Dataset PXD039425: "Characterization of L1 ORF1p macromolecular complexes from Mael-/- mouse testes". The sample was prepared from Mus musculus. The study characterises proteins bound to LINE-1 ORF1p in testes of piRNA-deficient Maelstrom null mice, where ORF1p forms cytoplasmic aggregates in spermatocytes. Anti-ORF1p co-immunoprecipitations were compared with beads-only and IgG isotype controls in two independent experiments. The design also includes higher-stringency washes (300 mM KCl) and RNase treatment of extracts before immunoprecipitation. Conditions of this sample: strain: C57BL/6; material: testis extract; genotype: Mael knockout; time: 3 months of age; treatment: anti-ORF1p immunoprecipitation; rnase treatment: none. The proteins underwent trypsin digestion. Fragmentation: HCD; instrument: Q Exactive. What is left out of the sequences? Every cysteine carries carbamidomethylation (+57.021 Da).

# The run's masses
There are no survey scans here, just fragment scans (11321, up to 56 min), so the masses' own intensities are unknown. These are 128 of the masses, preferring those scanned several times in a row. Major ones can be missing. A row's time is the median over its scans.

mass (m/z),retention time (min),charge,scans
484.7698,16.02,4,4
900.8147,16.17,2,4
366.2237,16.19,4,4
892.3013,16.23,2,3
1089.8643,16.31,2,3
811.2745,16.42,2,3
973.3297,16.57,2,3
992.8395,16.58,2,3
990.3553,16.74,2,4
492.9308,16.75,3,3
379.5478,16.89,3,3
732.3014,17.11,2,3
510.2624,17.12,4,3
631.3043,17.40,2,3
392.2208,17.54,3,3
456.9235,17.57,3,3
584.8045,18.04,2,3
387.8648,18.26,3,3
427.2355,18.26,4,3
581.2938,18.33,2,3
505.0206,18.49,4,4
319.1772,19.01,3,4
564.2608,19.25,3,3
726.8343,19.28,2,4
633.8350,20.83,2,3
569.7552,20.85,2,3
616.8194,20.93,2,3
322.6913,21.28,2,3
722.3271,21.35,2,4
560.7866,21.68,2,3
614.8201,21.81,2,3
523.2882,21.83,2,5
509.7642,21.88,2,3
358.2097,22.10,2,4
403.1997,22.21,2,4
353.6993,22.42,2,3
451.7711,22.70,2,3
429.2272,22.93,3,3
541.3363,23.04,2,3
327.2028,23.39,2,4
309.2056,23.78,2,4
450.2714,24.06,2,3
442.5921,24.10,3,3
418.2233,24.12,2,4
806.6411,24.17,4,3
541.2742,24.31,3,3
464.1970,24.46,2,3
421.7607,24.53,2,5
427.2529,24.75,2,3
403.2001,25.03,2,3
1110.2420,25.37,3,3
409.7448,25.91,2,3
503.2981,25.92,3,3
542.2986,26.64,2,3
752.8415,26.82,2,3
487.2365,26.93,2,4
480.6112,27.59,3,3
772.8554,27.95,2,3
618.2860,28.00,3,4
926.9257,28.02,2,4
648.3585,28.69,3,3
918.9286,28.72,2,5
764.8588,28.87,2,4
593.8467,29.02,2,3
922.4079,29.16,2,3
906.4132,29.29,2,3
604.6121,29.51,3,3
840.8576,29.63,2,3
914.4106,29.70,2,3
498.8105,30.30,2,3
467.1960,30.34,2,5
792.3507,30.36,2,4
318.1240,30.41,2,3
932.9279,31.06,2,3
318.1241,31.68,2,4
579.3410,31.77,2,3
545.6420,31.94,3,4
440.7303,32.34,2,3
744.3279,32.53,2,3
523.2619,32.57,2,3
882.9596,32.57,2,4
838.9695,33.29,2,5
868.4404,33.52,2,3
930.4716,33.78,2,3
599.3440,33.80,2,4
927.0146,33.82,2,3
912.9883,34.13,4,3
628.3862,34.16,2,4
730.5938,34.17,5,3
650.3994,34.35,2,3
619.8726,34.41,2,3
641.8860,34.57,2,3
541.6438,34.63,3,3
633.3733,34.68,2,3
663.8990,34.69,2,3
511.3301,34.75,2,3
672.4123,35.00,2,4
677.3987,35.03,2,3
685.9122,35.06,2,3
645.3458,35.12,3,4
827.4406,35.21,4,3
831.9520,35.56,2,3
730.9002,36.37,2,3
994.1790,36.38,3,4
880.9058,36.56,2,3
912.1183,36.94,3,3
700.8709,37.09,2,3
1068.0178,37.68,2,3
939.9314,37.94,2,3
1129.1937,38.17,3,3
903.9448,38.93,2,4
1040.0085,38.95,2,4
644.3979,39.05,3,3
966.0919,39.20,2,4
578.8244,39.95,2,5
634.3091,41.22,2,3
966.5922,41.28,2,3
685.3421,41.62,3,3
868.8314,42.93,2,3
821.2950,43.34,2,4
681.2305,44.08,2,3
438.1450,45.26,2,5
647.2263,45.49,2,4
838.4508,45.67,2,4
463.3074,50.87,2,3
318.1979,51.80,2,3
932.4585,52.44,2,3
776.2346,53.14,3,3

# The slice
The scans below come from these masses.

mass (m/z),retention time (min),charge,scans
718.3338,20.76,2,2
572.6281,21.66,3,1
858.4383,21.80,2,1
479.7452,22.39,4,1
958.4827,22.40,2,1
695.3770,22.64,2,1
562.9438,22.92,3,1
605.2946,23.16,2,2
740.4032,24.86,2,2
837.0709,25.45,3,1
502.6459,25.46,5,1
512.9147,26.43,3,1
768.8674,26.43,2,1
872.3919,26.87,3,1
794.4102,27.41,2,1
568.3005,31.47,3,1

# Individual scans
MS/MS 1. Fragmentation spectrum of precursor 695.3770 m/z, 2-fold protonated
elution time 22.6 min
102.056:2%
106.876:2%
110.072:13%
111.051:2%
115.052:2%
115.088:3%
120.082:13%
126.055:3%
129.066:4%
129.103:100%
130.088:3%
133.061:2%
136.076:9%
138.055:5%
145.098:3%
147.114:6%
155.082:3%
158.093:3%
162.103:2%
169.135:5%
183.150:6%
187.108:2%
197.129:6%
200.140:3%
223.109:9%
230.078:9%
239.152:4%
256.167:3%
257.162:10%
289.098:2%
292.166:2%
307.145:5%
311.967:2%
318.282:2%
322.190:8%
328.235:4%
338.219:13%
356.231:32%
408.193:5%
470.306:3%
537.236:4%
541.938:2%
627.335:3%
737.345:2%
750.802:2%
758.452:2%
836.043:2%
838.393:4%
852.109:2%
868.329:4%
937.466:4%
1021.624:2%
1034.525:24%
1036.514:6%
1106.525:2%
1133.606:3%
Call: GAKVPVTSLETCK, 99%
Fragment ions: immonium E (102.056), b2+ (129.066), y1-H2O+ (129.103), y1-NH3+ (130.088), y1+ (147.114), b3-H2O+ (239.152), b3+ (257.162), y2+ (307.145), a4+ (328.235), b4-H2O+ (338.219), b4+ (356.231), y3+ (408.193), y4+ (537.236), int. PVTSLE (627.335), y8+ (937.466), y9+ (1034.525)

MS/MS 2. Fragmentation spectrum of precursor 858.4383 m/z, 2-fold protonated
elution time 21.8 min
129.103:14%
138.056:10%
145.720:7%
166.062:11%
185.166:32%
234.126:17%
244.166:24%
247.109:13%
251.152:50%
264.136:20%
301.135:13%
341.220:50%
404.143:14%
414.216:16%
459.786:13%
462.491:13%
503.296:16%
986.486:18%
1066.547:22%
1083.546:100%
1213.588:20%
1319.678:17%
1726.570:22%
Call: LVQYEPPQEEKRAE, 90%
Fragment ions: a2+ (185.166), b3+ (341.220), y4+ (503.296), y8+ (986.486), y9+ (1083.546), b10+ (1213.588)

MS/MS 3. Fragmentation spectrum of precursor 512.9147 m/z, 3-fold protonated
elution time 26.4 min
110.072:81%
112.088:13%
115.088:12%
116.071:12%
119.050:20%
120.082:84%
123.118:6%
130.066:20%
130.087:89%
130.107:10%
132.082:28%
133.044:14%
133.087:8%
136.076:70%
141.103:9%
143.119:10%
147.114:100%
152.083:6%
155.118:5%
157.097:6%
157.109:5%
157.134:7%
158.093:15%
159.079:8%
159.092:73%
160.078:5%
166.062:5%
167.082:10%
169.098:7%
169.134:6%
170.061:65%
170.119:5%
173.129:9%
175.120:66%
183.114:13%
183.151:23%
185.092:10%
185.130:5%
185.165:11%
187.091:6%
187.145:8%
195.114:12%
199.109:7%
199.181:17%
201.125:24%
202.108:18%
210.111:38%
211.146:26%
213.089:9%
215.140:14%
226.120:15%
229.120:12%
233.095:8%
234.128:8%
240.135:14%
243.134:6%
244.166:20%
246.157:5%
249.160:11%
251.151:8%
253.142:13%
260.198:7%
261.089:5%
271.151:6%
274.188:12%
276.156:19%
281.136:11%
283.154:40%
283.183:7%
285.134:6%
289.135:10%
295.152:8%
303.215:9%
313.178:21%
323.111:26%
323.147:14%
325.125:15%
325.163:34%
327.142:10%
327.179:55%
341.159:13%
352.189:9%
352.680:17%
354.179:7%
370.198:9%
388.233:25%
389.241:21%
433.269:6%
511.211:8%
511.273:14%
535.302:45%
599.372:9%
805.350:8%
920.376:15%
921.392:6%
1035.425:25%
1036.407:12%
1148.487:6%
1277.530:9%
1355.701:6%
Call: IDDMSSRIDDLEK, 90%
Fragment ions: immonium R-NH3 (112.088), y2-NH3++ (130.066), y1-NH3+ (130.087), y1+ (147.114), a2+ (201.125), b2+ (229.120), y2+ (276.156), y3+ (389.241), b7+ (805.350), b10+ (1148.487)

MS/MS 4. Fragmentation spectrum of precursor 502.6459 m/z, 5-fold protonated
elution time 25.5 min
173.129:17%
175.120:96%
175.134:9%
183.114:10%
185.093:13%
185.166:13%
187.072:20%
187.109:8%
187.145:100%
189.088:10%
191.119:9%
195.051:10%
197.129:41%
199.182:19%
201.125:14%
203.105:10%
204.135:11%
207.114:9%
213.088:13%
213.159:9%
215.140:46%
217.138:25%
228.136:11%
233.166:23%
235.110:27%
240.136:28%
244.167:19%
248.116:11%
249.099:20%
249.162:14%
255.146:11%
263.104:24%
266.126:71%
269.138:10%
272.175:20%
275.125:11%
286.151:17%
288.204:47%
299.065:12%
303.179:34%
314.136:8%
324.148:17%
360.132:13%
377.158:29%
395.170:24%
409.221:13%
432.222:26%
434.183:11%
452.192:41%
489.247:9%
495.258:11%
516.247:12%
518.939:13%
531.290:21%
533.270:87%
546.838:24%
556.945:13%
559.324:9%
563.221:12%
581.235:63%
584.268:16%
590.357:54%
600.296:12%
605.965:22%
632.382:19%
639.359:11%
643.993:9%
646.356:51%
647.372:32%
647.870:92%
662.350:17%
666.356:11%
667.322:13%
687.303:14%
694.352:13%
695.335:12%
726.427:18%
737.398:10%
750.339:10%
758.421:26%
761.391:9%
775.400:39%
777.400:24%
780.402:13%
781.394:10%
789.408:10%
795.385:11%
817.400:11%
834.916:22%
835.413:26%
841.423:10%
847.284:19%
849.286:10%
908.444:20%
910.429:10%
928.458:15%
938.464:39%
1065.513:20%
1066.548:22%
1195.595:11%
Call: HQEGEIFDTEKEKYEITEQR, 99%
Fragment ions: y1+ (175.120), b2-H2O+ (248.116), b2-NH3+ (249.099), b2+ (266.126), y2-NH3+ (286.151), y2+ (303.179), b3-H2O+ (377.158), b3+ (395.170), y3+ (432.222), b4-H2O+ (434.183), b4+ (452.192), y4-NH3+ (516.247), y4+ (533.270), y13+++ (556.945), b5-H2O+ (563.221), b5+ (581.235), y14+++ (605.965), y5+ (646.356), y10++ (662.350), y6+ (775.400), y12++ (777.400), y13++ (834.916), y13++ 13C (835.413), y14++ (908.444), y7+ (938.464), y8+ (1066.548), y9+ (1195.595)

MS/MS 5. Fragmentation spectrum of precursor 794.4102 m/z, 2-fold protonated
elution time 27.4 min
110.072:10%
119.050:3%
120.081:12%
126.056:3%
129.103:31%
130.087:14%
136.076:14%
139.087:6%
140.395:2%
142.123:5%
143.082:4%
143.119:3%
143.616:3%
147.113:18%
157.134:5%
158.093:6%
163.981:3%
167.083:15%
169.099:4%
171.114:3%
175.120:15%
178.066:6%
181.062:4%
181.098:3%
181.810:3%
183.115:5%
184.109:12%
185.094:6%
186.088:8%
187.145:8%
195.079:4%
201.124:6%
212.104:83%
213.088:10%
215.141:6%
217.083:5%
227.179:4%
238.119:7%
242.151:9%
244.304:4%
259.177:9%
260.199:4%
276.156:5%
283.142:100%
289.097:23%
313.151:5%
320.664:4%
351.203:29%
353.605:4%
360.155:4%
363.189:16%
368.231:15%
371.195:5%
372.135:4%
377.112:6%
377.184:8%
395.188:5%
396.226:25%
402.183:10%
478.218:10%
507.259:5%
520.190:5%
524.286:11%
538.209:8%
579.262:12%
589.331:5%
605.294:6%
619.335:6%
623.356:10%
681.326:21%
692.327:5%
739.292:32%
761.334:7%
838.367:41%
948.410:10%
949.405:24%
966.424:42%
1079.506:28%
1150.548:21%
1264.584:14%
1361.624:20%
Call: LIPNAIQVCTDSEK, 99%
Fragment ions: y1-H2O+ (129.103), y1-NH3+ (130.087), y1+ (147.113), b2+ (227.179), y2+ (276.156), int. PNA (283.142), y3+ (363.189), int. CTD (377.112), int. IPNA (396.226), y4+ (478.218), int. PNAIQ (524.286), y5+ (579.262), int. PNAIQV (623.356), y12++ (681.326), y6+ (739.292), y7+ (838.367), y8-H2O+ (948.410), y8-NH3+ (949.405), y8+ (966.424), y9+ (1079.506), y10+ (1150.548), y11+ (1264.584), y12+ (1361.624)

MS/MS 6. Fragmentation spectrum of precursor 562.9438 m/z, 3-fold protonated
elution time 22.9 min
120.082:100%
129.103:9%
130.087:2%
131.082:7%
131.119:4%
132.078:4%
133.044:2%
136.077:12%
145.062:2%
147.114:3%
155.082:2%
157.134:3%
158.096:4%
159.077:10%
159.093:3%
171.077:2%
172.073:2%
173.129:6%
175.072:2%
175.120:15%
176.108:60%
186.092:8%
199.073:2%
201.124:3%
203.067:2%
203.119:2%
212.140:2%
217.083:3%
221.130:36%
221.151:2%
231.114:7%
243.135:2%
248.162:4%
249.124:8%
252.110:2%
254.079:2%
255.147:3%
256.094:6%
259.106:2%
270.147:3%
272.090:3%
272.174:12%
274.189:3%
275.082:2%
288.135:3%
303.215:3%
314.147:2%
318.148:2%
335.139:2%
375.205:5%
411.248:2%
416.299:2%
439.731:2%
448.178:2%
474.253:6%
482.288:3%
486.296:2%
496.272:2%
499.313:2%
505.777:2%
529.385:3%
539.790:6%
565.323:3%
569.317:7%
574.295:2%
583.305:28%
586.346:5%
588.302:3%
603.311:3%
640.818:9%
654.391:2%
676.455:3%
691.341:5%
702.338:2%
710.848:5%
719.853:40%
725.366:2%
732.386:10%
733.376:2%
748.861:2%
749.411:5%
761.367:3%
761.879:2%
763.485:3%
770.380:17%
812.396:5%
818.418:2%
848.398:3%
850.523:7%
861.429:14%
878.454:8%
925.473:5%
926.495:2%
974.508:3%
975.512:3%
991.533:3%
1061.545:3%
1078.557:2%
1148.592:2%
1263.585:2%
Call: FTGTDSSIEYSARPR, 99%
Fragment ions: immonium F (120.082), immonium Y (136.077), y1-NH3+ (158.096), int. SI-CO (173.129), int. SS (175.072), y1+ (175.120), int. TD-H2O (199.073), int. SI (201.124), int. DS (203.067), int. TD (217.083), a2+ (221.130), b2-H2O+ (231.114), int. IE (243.135), b2+ (249.124), y2-NH3+ (255.147), y2+ (272.174), b3-H2O+ (288.135), y6++ (375.205), y3-NH3+ (411.248), y7++ (439.731), y4-NH3+ (482.288), y8++ (496.272), y4+ (499.313), y9++ (539.790), y5-NH3+ (569.317), y10-H2O++ (574.295), y10++ (583.305), y5+ (586.346), y11++ (640.818), y12++ (691.341), y13-H2O++ (710.848), y13++ (719.853), y6-NH3+ (732.386), y6+ (749.411), y14-H2O++ (761.367), y14++ (770.380), y7-NH3+ (861.429), y7+ (878.454), y8-NH3+ (974.508), y8-NH3+ 13C (975.512), y8+ (991.533), y9-NH3+ (1061.545), y9+ (1078.557)
Likely also present: ASGNYATVISHNPETK, charge 3, m/z 563.62; its peaks: y1+ (147.114), b2+ (159.077), y2+ (248.162), y5+ (588.302), y6+ (725.366), y7+ (812.396), y8+ (925.473)

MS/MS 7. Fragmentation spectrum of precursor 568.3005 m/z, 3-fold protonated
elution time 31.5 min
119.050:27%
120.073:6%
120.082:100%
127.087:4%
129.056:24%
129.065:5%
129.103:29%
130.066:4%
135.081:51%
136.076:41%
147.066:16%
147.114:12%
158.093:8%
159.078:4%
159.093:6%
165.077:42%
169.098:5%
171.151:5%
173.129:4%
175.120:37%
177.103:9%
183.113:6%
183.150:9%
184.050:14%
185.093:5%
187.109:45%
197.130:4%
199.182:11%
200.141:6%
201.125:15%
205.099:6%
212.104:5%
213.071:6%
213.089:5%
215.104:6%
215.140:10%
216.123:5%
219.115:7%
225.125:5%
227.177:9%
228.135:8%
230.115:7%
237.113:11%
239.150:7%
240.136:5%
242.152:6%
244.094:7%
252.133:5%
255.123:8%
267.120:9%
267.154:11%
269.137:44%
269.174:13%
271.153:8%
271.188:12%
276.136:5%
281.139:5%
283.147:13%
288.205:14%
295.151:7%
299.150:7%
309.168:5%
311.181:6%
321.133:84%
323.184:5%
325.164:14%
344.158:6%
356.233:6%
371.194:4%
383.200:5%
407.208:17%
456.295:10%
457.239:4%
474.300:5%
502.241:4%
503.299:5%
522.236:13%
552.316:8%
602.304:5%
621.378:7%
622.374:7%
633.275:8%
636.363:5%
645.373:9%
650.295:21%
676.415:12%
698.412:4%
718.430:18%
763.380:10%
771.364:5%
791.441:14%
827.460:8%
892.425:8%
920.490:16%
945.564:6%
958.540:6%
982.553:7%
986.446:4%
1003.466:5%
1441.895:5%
Call: ILTQNIQEIQDTMR, 90%
Fragment ions: y1-NH3+ (158.093), y1+ (175.120), a2+ (199.182), b2+ (227.177), y3+ (407.208), y4+ (522.236), b5-H2O+ (552.316), y5-NH3+ (633.275), y5+ (650.295), y6+ (763.380), y7+ (892.425)

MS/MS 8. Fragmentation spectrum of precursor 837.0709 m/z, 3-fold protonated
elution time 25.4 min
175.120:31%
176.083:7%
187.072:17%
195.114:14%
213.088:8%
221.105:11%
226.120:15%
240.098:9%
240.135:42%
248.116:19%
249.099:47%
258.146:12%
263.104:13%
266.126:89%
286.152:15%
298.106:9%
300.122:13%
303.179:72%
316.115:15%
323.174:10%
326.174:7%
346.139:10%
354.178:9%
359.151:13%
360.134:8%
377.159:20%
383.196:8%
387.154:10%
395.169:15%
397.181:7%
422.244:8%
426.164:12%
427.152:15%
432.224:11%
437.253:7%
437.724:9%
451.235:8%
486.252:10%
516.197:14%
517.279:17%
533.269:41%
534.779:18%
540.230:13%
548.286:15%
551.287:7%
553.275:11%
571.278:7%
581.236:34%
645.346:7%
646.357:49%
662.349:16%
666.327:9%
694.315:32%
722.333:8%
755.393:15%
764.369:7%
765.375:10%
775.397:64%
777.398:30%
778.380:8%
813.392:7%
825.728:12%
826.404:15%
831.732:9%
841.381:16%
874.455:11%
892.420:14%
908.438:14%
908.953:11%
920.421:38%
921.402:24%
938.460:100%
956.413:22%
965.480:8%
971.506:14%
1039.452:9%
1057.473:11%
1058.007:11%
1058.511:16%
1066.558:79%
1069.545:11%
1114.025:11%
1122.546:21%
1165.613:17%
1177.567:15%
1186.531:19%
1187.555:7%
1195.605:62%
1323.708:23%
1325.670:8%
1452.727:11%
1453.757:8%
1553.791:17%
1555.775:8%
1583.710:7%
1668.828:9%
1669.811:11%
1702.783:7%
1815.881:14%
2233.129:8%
Same neutral mass as scan 4, in a different charge state and at about the same time. The peaks in common include that scan's y5+, y6+, y7+, y8+, y9+, y10++, y12++ and y14++.
Call: HQEGEIFDTEKEKYEITEQR, 99%
Fragment ions: y1+ (175.120), int. EG (187.072), int. EK-H2O (240.135), b2-H2O+ (248.116), b2-NH3+ (249.099), int. EK (258.146), int. FD (263.104), b2+ (266.126), y2-NH3+ (286.152), int. EGE-H2O (298.106), y2+ (303.179), int. EGE (316.115), b3-H2O+ (377.159), b3+ (395.169), y3+ (432.224), y4+ (533.269), b5+ (581.236), y5+ (646.357), y10++ (662.349), a6+ (666.327), b6+ (694.315), b12++ (722.333), y6+ (775.397), y12++ (777.398), a7+ (813.392), y13-NH3++ (826.404), b7+ (841.381), y14++ (908.438), y7+ (938.460), b8+ (956.413), b9-H2O+ (1039.452), b9+ (1057.473), y17++ (1058.007), y17++ 13C (1058.511), y8+ (1066.558), y18-NH3++ (1114.025), y18++ (1122.546), y9-H2O+ (1177.567), b10+ (1186.531), y9+ (1195.605), y10+ (1323.708), y11+ (1452.727), y12+ (1553.791), y13+ (1668.828), y14+ (1815.881)

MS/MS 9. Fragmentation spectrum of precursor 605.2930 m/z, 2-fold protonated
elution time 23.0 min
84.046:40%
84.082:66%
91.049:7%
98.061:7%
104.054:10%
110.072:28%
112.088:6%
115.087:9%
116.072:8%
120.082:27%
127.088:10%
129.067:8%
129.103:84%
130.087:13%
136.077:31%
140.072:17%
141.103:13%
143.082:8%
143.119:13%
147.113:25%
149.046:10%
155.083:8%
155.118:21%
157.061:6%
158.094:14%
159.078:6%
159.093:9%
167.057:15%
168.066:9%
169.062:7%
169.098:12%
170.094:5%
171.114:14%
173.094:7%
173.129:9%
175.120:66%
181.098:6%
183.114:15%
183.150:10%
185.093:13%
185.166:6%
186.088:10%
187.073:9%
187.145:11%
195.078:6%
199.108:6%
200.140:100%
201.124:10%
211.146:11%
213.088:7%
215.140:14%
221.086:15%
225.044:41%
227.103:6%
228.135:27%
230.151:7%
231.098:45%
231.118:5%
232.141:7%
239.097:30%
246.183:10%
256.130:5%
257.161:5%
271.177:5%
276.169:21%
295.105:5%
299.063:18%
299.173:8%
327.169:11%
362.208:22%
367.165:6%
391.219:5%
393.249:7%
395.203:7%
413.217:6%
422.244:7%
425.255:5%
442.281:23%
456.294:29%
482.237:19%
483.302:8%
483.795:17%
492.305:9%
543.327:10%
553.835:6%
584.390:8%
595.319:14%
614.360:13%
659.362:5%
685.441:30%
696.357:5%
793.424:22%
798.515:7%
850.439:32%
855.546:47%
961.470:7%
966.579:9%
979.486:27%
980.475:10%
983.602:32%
Call: TEEGPTLSYGR, 99%
Fragment ions: immonium E-H2O (84.046), immonium R-NH3 (112.088), immonium Y (136.077), y1-NH3+ (158.094), y1+ (175.120), b2-H2O+ (213.088), b2+ (231.098), y2+ (232.141), y3+ (395.203), y4+ (482.237), y5+ (595.319), y6+ (696.357), y7+ (793.424), y8+ (850.439), y9-H2O+ (961.470), y9+ (979.486)

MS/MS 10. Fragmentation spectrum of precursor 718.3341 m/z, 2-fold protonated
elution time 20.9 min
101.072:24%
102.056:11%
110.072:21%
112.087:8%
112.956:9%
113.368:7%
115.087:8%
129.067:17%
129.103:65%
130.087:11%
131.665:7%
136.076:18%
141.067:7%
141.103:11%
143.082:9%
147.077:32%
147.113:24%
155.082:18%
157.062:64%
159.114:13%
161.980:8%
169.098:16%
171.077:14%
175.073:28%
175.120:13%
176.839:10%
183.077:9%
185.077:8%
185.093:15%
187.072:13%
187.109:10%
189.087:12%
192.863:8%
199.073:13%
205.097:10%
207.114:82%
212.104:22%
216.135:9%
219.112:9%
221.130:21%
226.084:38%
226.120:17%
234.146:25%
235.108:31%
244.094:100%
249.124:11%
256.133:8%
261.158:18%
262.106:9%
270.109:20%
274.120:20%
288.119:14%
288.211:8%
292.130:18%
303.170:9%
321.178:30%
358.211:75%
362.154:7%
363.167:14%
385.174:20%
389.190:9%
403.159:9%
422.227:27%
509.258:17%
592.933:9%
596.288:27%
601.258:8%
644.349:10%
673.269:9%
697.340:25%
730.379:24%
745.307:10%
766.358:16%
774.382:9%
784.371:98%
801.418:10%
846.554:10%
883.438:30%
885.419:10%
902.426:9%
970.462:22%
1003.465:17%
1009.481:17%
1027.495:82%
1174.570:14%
Call: SSSFGSVSTSSTSSK, 99%
Fragment ions: y1-H2O+ (129.103), y1-NH3+ (130.087), a2+ (147.077), y1+ (147.113), b2-H2O+ (157.062), int. SV-CO (159.114), int. SV-H2O (169.098), int. ST-H2O (171.077), b2+ (175.073), int. SV (187.109), int. ST (189.087), int. FG (205.097), int. SF-CO (207.114), y2-H2O+ (216.135), y2+ (234.146), int. SF (235.108), b3-H2O+ (244.094), b3+ (262.106), int. SFG-H2O (274.120), int. SFG (292.130), y3-H2O+ (303.170), y3+ (321.178), y4+ (422.227), y5+ (509.258), y6+ (596.288), y7+ (697.340), y8-H2O+ (766.358), y8+ (784.371), y9+ (883.438), y10+ (970.462), y11-H2O+ (1009.481), y11+ (1027.495), y12+ (1174.570)

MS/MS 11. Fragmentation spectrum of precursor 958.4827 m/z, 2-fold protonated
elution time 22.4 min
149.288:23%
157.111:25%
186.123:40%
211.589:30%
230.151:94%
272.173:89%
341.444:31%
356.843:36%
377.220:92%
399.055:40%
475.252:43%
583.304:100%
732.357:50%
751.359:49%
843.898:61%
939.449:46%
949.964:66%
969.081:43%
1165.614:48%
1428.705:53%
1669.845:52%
Call: TKFTGTDSSIEYSARPR, 90%
Fragment ions: y1-H2O+ (157.111), b2+ (230.151), y2+ (272.173), b3+ (377.220), y10++ (583.304), b7+ (751.359), precursor-NH3++ (949.964)

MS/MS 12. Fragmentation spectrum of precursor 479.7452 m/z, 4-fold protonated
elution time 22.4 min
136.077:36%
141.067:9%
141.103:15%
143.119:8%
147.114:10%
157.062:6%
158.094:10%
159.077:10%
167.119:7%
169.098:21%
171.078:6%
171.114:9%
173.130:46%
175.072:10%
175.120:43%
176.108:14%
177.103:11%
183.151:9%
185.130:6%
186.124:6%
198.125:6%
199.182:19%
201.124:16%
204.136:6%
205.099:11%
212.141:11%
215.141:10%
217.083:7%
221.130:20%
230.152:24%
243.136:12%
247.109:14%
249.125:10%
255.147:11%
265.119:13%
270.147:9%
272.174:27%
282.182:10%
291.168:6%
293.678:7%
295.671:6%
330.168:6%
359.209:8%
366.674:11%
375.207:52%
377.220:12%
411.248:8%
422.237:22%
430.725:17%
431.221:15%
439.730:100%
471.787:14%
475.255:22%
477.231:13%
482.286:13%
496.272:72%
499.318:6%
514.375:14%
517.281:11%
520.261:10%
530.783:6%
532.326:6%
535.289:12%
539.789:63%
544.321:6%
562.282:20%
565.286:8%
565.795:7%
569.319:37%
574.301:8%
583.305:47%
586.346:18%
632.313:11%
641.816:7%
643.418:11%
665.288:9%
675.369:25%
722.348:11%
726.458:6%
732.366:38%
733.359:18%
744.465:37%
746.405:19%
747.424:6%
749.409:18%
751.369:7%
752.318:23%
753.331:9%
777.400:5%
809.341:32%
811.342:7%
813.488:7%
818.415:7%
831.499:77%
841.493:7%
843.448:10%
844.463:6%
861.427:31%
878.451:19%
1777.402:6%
Same neutral mass as scan 11, at another charge and at about the same time. The peaks in common include that scan's b2+, b3+, b7+, y2+ and y10++.
Call: TKFTGTDSSIEYSARPR, 99%
Fragment ions: immonium Y (136.077), int. TG-H2O (141.067), int. SS-H2O (157.062), y1-NH3+ (158.094), int. TG (159.077), int. SI-CO (173.130), int. SS (175.072), y1+ (175.120), int. SI (201.124), b2-H2O+ (212.141), int. IE-CO (215.141), int. TD (217.083), int. FT-CO (221.130), b2+ (230.152), int. IE (243.136), int. FT (249.125), y2-NH3+ (255.147), y2+ (272.174), y5++ (293.678), int. SIE (330.168), b3-H2O+ (359.209), y6++ (375.207), b3+ (377.220), y3-NH3+ (411.248), y7-H2O++ (430.725), y7-NH3++ (431.221), y7++ (439.730), y4-NH3+ (482.286), y8++ (496.272), y4+ (499.318), b5-H2O+ (517.281), y9-H2O++ (530.783), b5+ (535.289), y9++ (539.789), y5-NH3+ (569.319), y10-H2O++ (574.301), y10++ (583.305), y5+ (586.346), y11-NH3++ (632.313), b7-H2O+ (733.359), y6+ (749.409), b7+ (751.369), y7-NH3+ (861.427), y7+ (878.451)

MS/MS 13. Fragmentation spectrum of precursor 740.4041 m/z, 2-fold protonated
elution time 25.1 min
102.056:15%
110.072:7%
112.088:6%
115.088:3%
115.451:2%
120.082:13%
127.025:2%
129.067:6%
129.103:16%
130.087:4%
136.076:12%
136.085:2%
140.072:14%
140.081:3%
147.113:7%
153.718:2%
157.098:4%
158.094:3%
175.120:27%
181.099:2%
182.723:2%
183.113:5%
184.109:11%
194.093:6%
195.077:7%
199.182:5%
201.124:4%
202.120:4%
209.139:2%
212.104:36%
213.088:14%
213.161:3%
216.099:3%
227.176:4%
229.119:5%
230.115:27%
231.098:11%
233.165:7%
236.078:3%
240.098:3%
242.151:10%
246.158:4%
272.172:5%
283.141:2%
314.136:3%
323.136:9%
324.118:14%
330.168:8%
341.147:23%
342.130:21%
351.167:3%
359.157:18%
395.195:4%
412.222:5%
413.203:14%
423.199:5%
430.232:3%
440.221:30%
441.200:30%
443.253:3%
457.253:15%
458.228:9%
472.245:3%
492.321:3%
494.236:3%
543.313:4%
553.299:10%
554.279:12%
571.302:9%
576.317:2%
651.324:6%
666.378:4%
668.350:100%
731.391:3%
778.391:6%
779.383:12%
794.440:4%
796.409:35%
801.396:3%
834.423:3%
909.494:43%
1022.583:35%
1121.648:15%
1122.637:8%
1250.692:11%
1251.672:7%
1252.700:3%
Call: QTEVLLQPNPNAR, 99%
Fragment ions: immonium E (102.056), immonium R-NH3 (112.088), y1-NH3+ (158.094), y1+ (175.120), int. LL-CO (199.182), int. EV-CO (201.124), a2+ (202.120), b2-H2O+ (212.104), b2-NH3+ (213.088), int. VL (213.161), int. LL (227.176), int. EV (229.119), b2+ (230.115), int. TE (231.098), int. LQ (242.151), y2+ (246.158), int. PNA (283.141), int. TEV (330.168), b3-H2O+ (341.147), b3-NH3+ (342.130), b3+ (359.157), int. PNPN (423.199), a4+ (430.232), b4-NH3+ (441.200), int. TEVL (443.253), y4+ (457.253), b4+ (458.228), int. PNPNA (494.236), b5-H2O+ (553.299), b5-NH3+ (554.279), y6-NH3+ (651.324), y6+ (668.350), precursor-H2O++ (731.391), y7-NH3+ (779.383), b7-H2O+ (794.440), y7+ (796.409), y9+ (1022.583), y10+ (1121.648), y11+ (1250.692)

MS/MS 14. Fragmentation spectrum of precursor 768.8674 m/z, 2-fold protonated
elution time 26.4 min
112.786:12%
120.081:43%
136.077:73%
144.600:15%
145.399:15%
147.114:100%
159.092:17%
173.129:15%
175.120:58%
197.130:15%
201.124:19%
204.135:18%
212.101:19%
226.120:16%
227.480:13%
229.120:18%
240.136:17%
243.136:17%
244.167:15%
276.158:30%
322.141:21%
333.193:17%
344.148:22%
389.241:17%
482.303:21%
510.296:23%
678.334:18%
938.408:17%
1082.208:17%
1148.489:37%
The same neutral mass as scan 3, in a different charge state and at about the same time. The peaks in common include scan 3's b2+, b10+, y1+, y2+ and y3+.
Call: IDDMSSRIDDLEK, 90%
Fragment ions: y1+ (147.114), a2+ (201.124), b2+ (229.120), y2+ (276.158), b3+ (344.148), y3+ (389.241), b10+ (1148.489)

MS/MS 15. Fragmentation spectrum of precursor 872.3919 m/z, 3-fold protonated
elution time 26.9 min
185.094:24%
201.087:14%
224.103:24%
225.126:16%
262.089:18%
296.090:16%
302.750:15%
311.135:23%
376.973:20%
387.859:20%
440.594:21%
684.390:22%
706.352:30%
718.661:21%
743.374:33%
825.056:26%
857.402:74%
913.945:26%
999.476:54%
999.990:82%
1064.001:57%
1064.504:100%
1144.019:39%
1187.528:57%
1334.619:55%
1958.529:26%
Call: SGPSCEGNLGGDRYTPNFNVSSSGR, 90%
Fragment ions: int. PS (185.094), b3-H2O+ (224.103), b4-H2O+ (311.135), y7+ (706.352), y16++ (857.402), y17++ (913.945), y19++ (999.476), y20++ (1064.001), y10+ (1064.504), y21++ (1144.019), y22++ (1187.528)

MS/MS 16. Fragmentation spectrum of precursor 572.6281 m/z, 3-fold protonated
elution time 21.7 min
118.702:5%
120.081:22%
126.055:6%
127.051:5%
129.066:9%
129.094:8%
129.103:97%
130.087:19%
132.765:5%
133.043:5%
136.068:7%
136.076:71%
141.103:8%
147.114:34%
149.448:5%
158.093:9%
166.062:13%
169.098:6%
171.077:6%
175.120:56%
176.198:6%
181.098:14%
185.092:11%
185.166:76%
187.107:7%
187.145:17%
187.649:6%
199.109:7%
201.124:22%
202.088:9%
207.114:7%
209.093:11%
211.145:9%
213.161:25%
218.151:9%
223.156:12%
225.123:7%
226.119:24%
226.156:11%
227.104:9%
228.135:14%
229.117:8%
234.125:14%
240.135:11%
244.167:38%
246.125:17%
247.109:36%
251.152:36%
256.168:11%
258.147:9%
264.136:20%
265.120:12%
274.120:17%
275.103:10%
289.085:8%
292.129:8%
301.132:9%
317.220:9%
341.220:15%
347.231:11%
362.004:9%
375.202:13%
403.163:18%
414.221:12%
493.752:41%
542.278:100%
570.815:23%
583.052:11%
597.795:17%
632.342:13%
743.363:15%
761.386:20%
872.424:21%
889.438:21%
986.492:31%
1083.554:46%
The same neutral mass as scan 2, at another charge and at about the same time. Recurring here: scan 2's b3+, y8+ and y9+.
Call: LVQYEPPQEEKRAE, 99%
Fragment ions: immonium Y (136.076), a2+ (185.166), b2+ (213.161), b3+ (341.220), y3+ (375.202), y8++ (493.752), y9++ (542.278), y10-H2O++ (597.795), y5+ (632.342), y6-H2O+ (743.363), y6+ (761.386), y7-NH3+ (872.424), y7+ (889.438), y8+ (986.492), y9+ (1083.554)

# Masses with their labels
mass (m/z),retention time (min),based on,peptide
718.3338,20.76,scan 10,SSSFGSVSTSSTSSK
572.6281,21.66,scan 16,LVQYEPPQEEKRAE
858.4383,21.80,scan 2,LVQYEPPQEEKRAE
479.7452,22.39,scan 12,TKFTGTDSSIEYSARPR
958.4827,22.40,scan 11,TKFTGTDSSIEYSARPR
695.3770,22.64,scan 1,GAKVPVTSLETCK
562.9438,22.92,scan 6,FTGTDSSIEYSARPR
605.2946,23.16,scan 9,TEEGPTLSYGR
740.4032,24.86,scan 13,QTEVLLQPNPNAR
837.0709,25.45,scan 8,HQEGEIFDTEKEKYEITEQR
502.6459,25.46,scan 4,HQEGEIFDTEKEKYEITEQR
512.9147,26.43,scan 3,IDDMSSRIDDLEK
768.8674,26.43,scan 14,IDDMSSRIDDLEK
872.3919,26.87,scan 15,SGPSCEGNLGGDRYTPNFNVSSSGR
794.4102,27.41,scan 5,LIPNAIQVCTDSEK
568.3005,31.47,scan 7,ILTQNIQEIQDTMR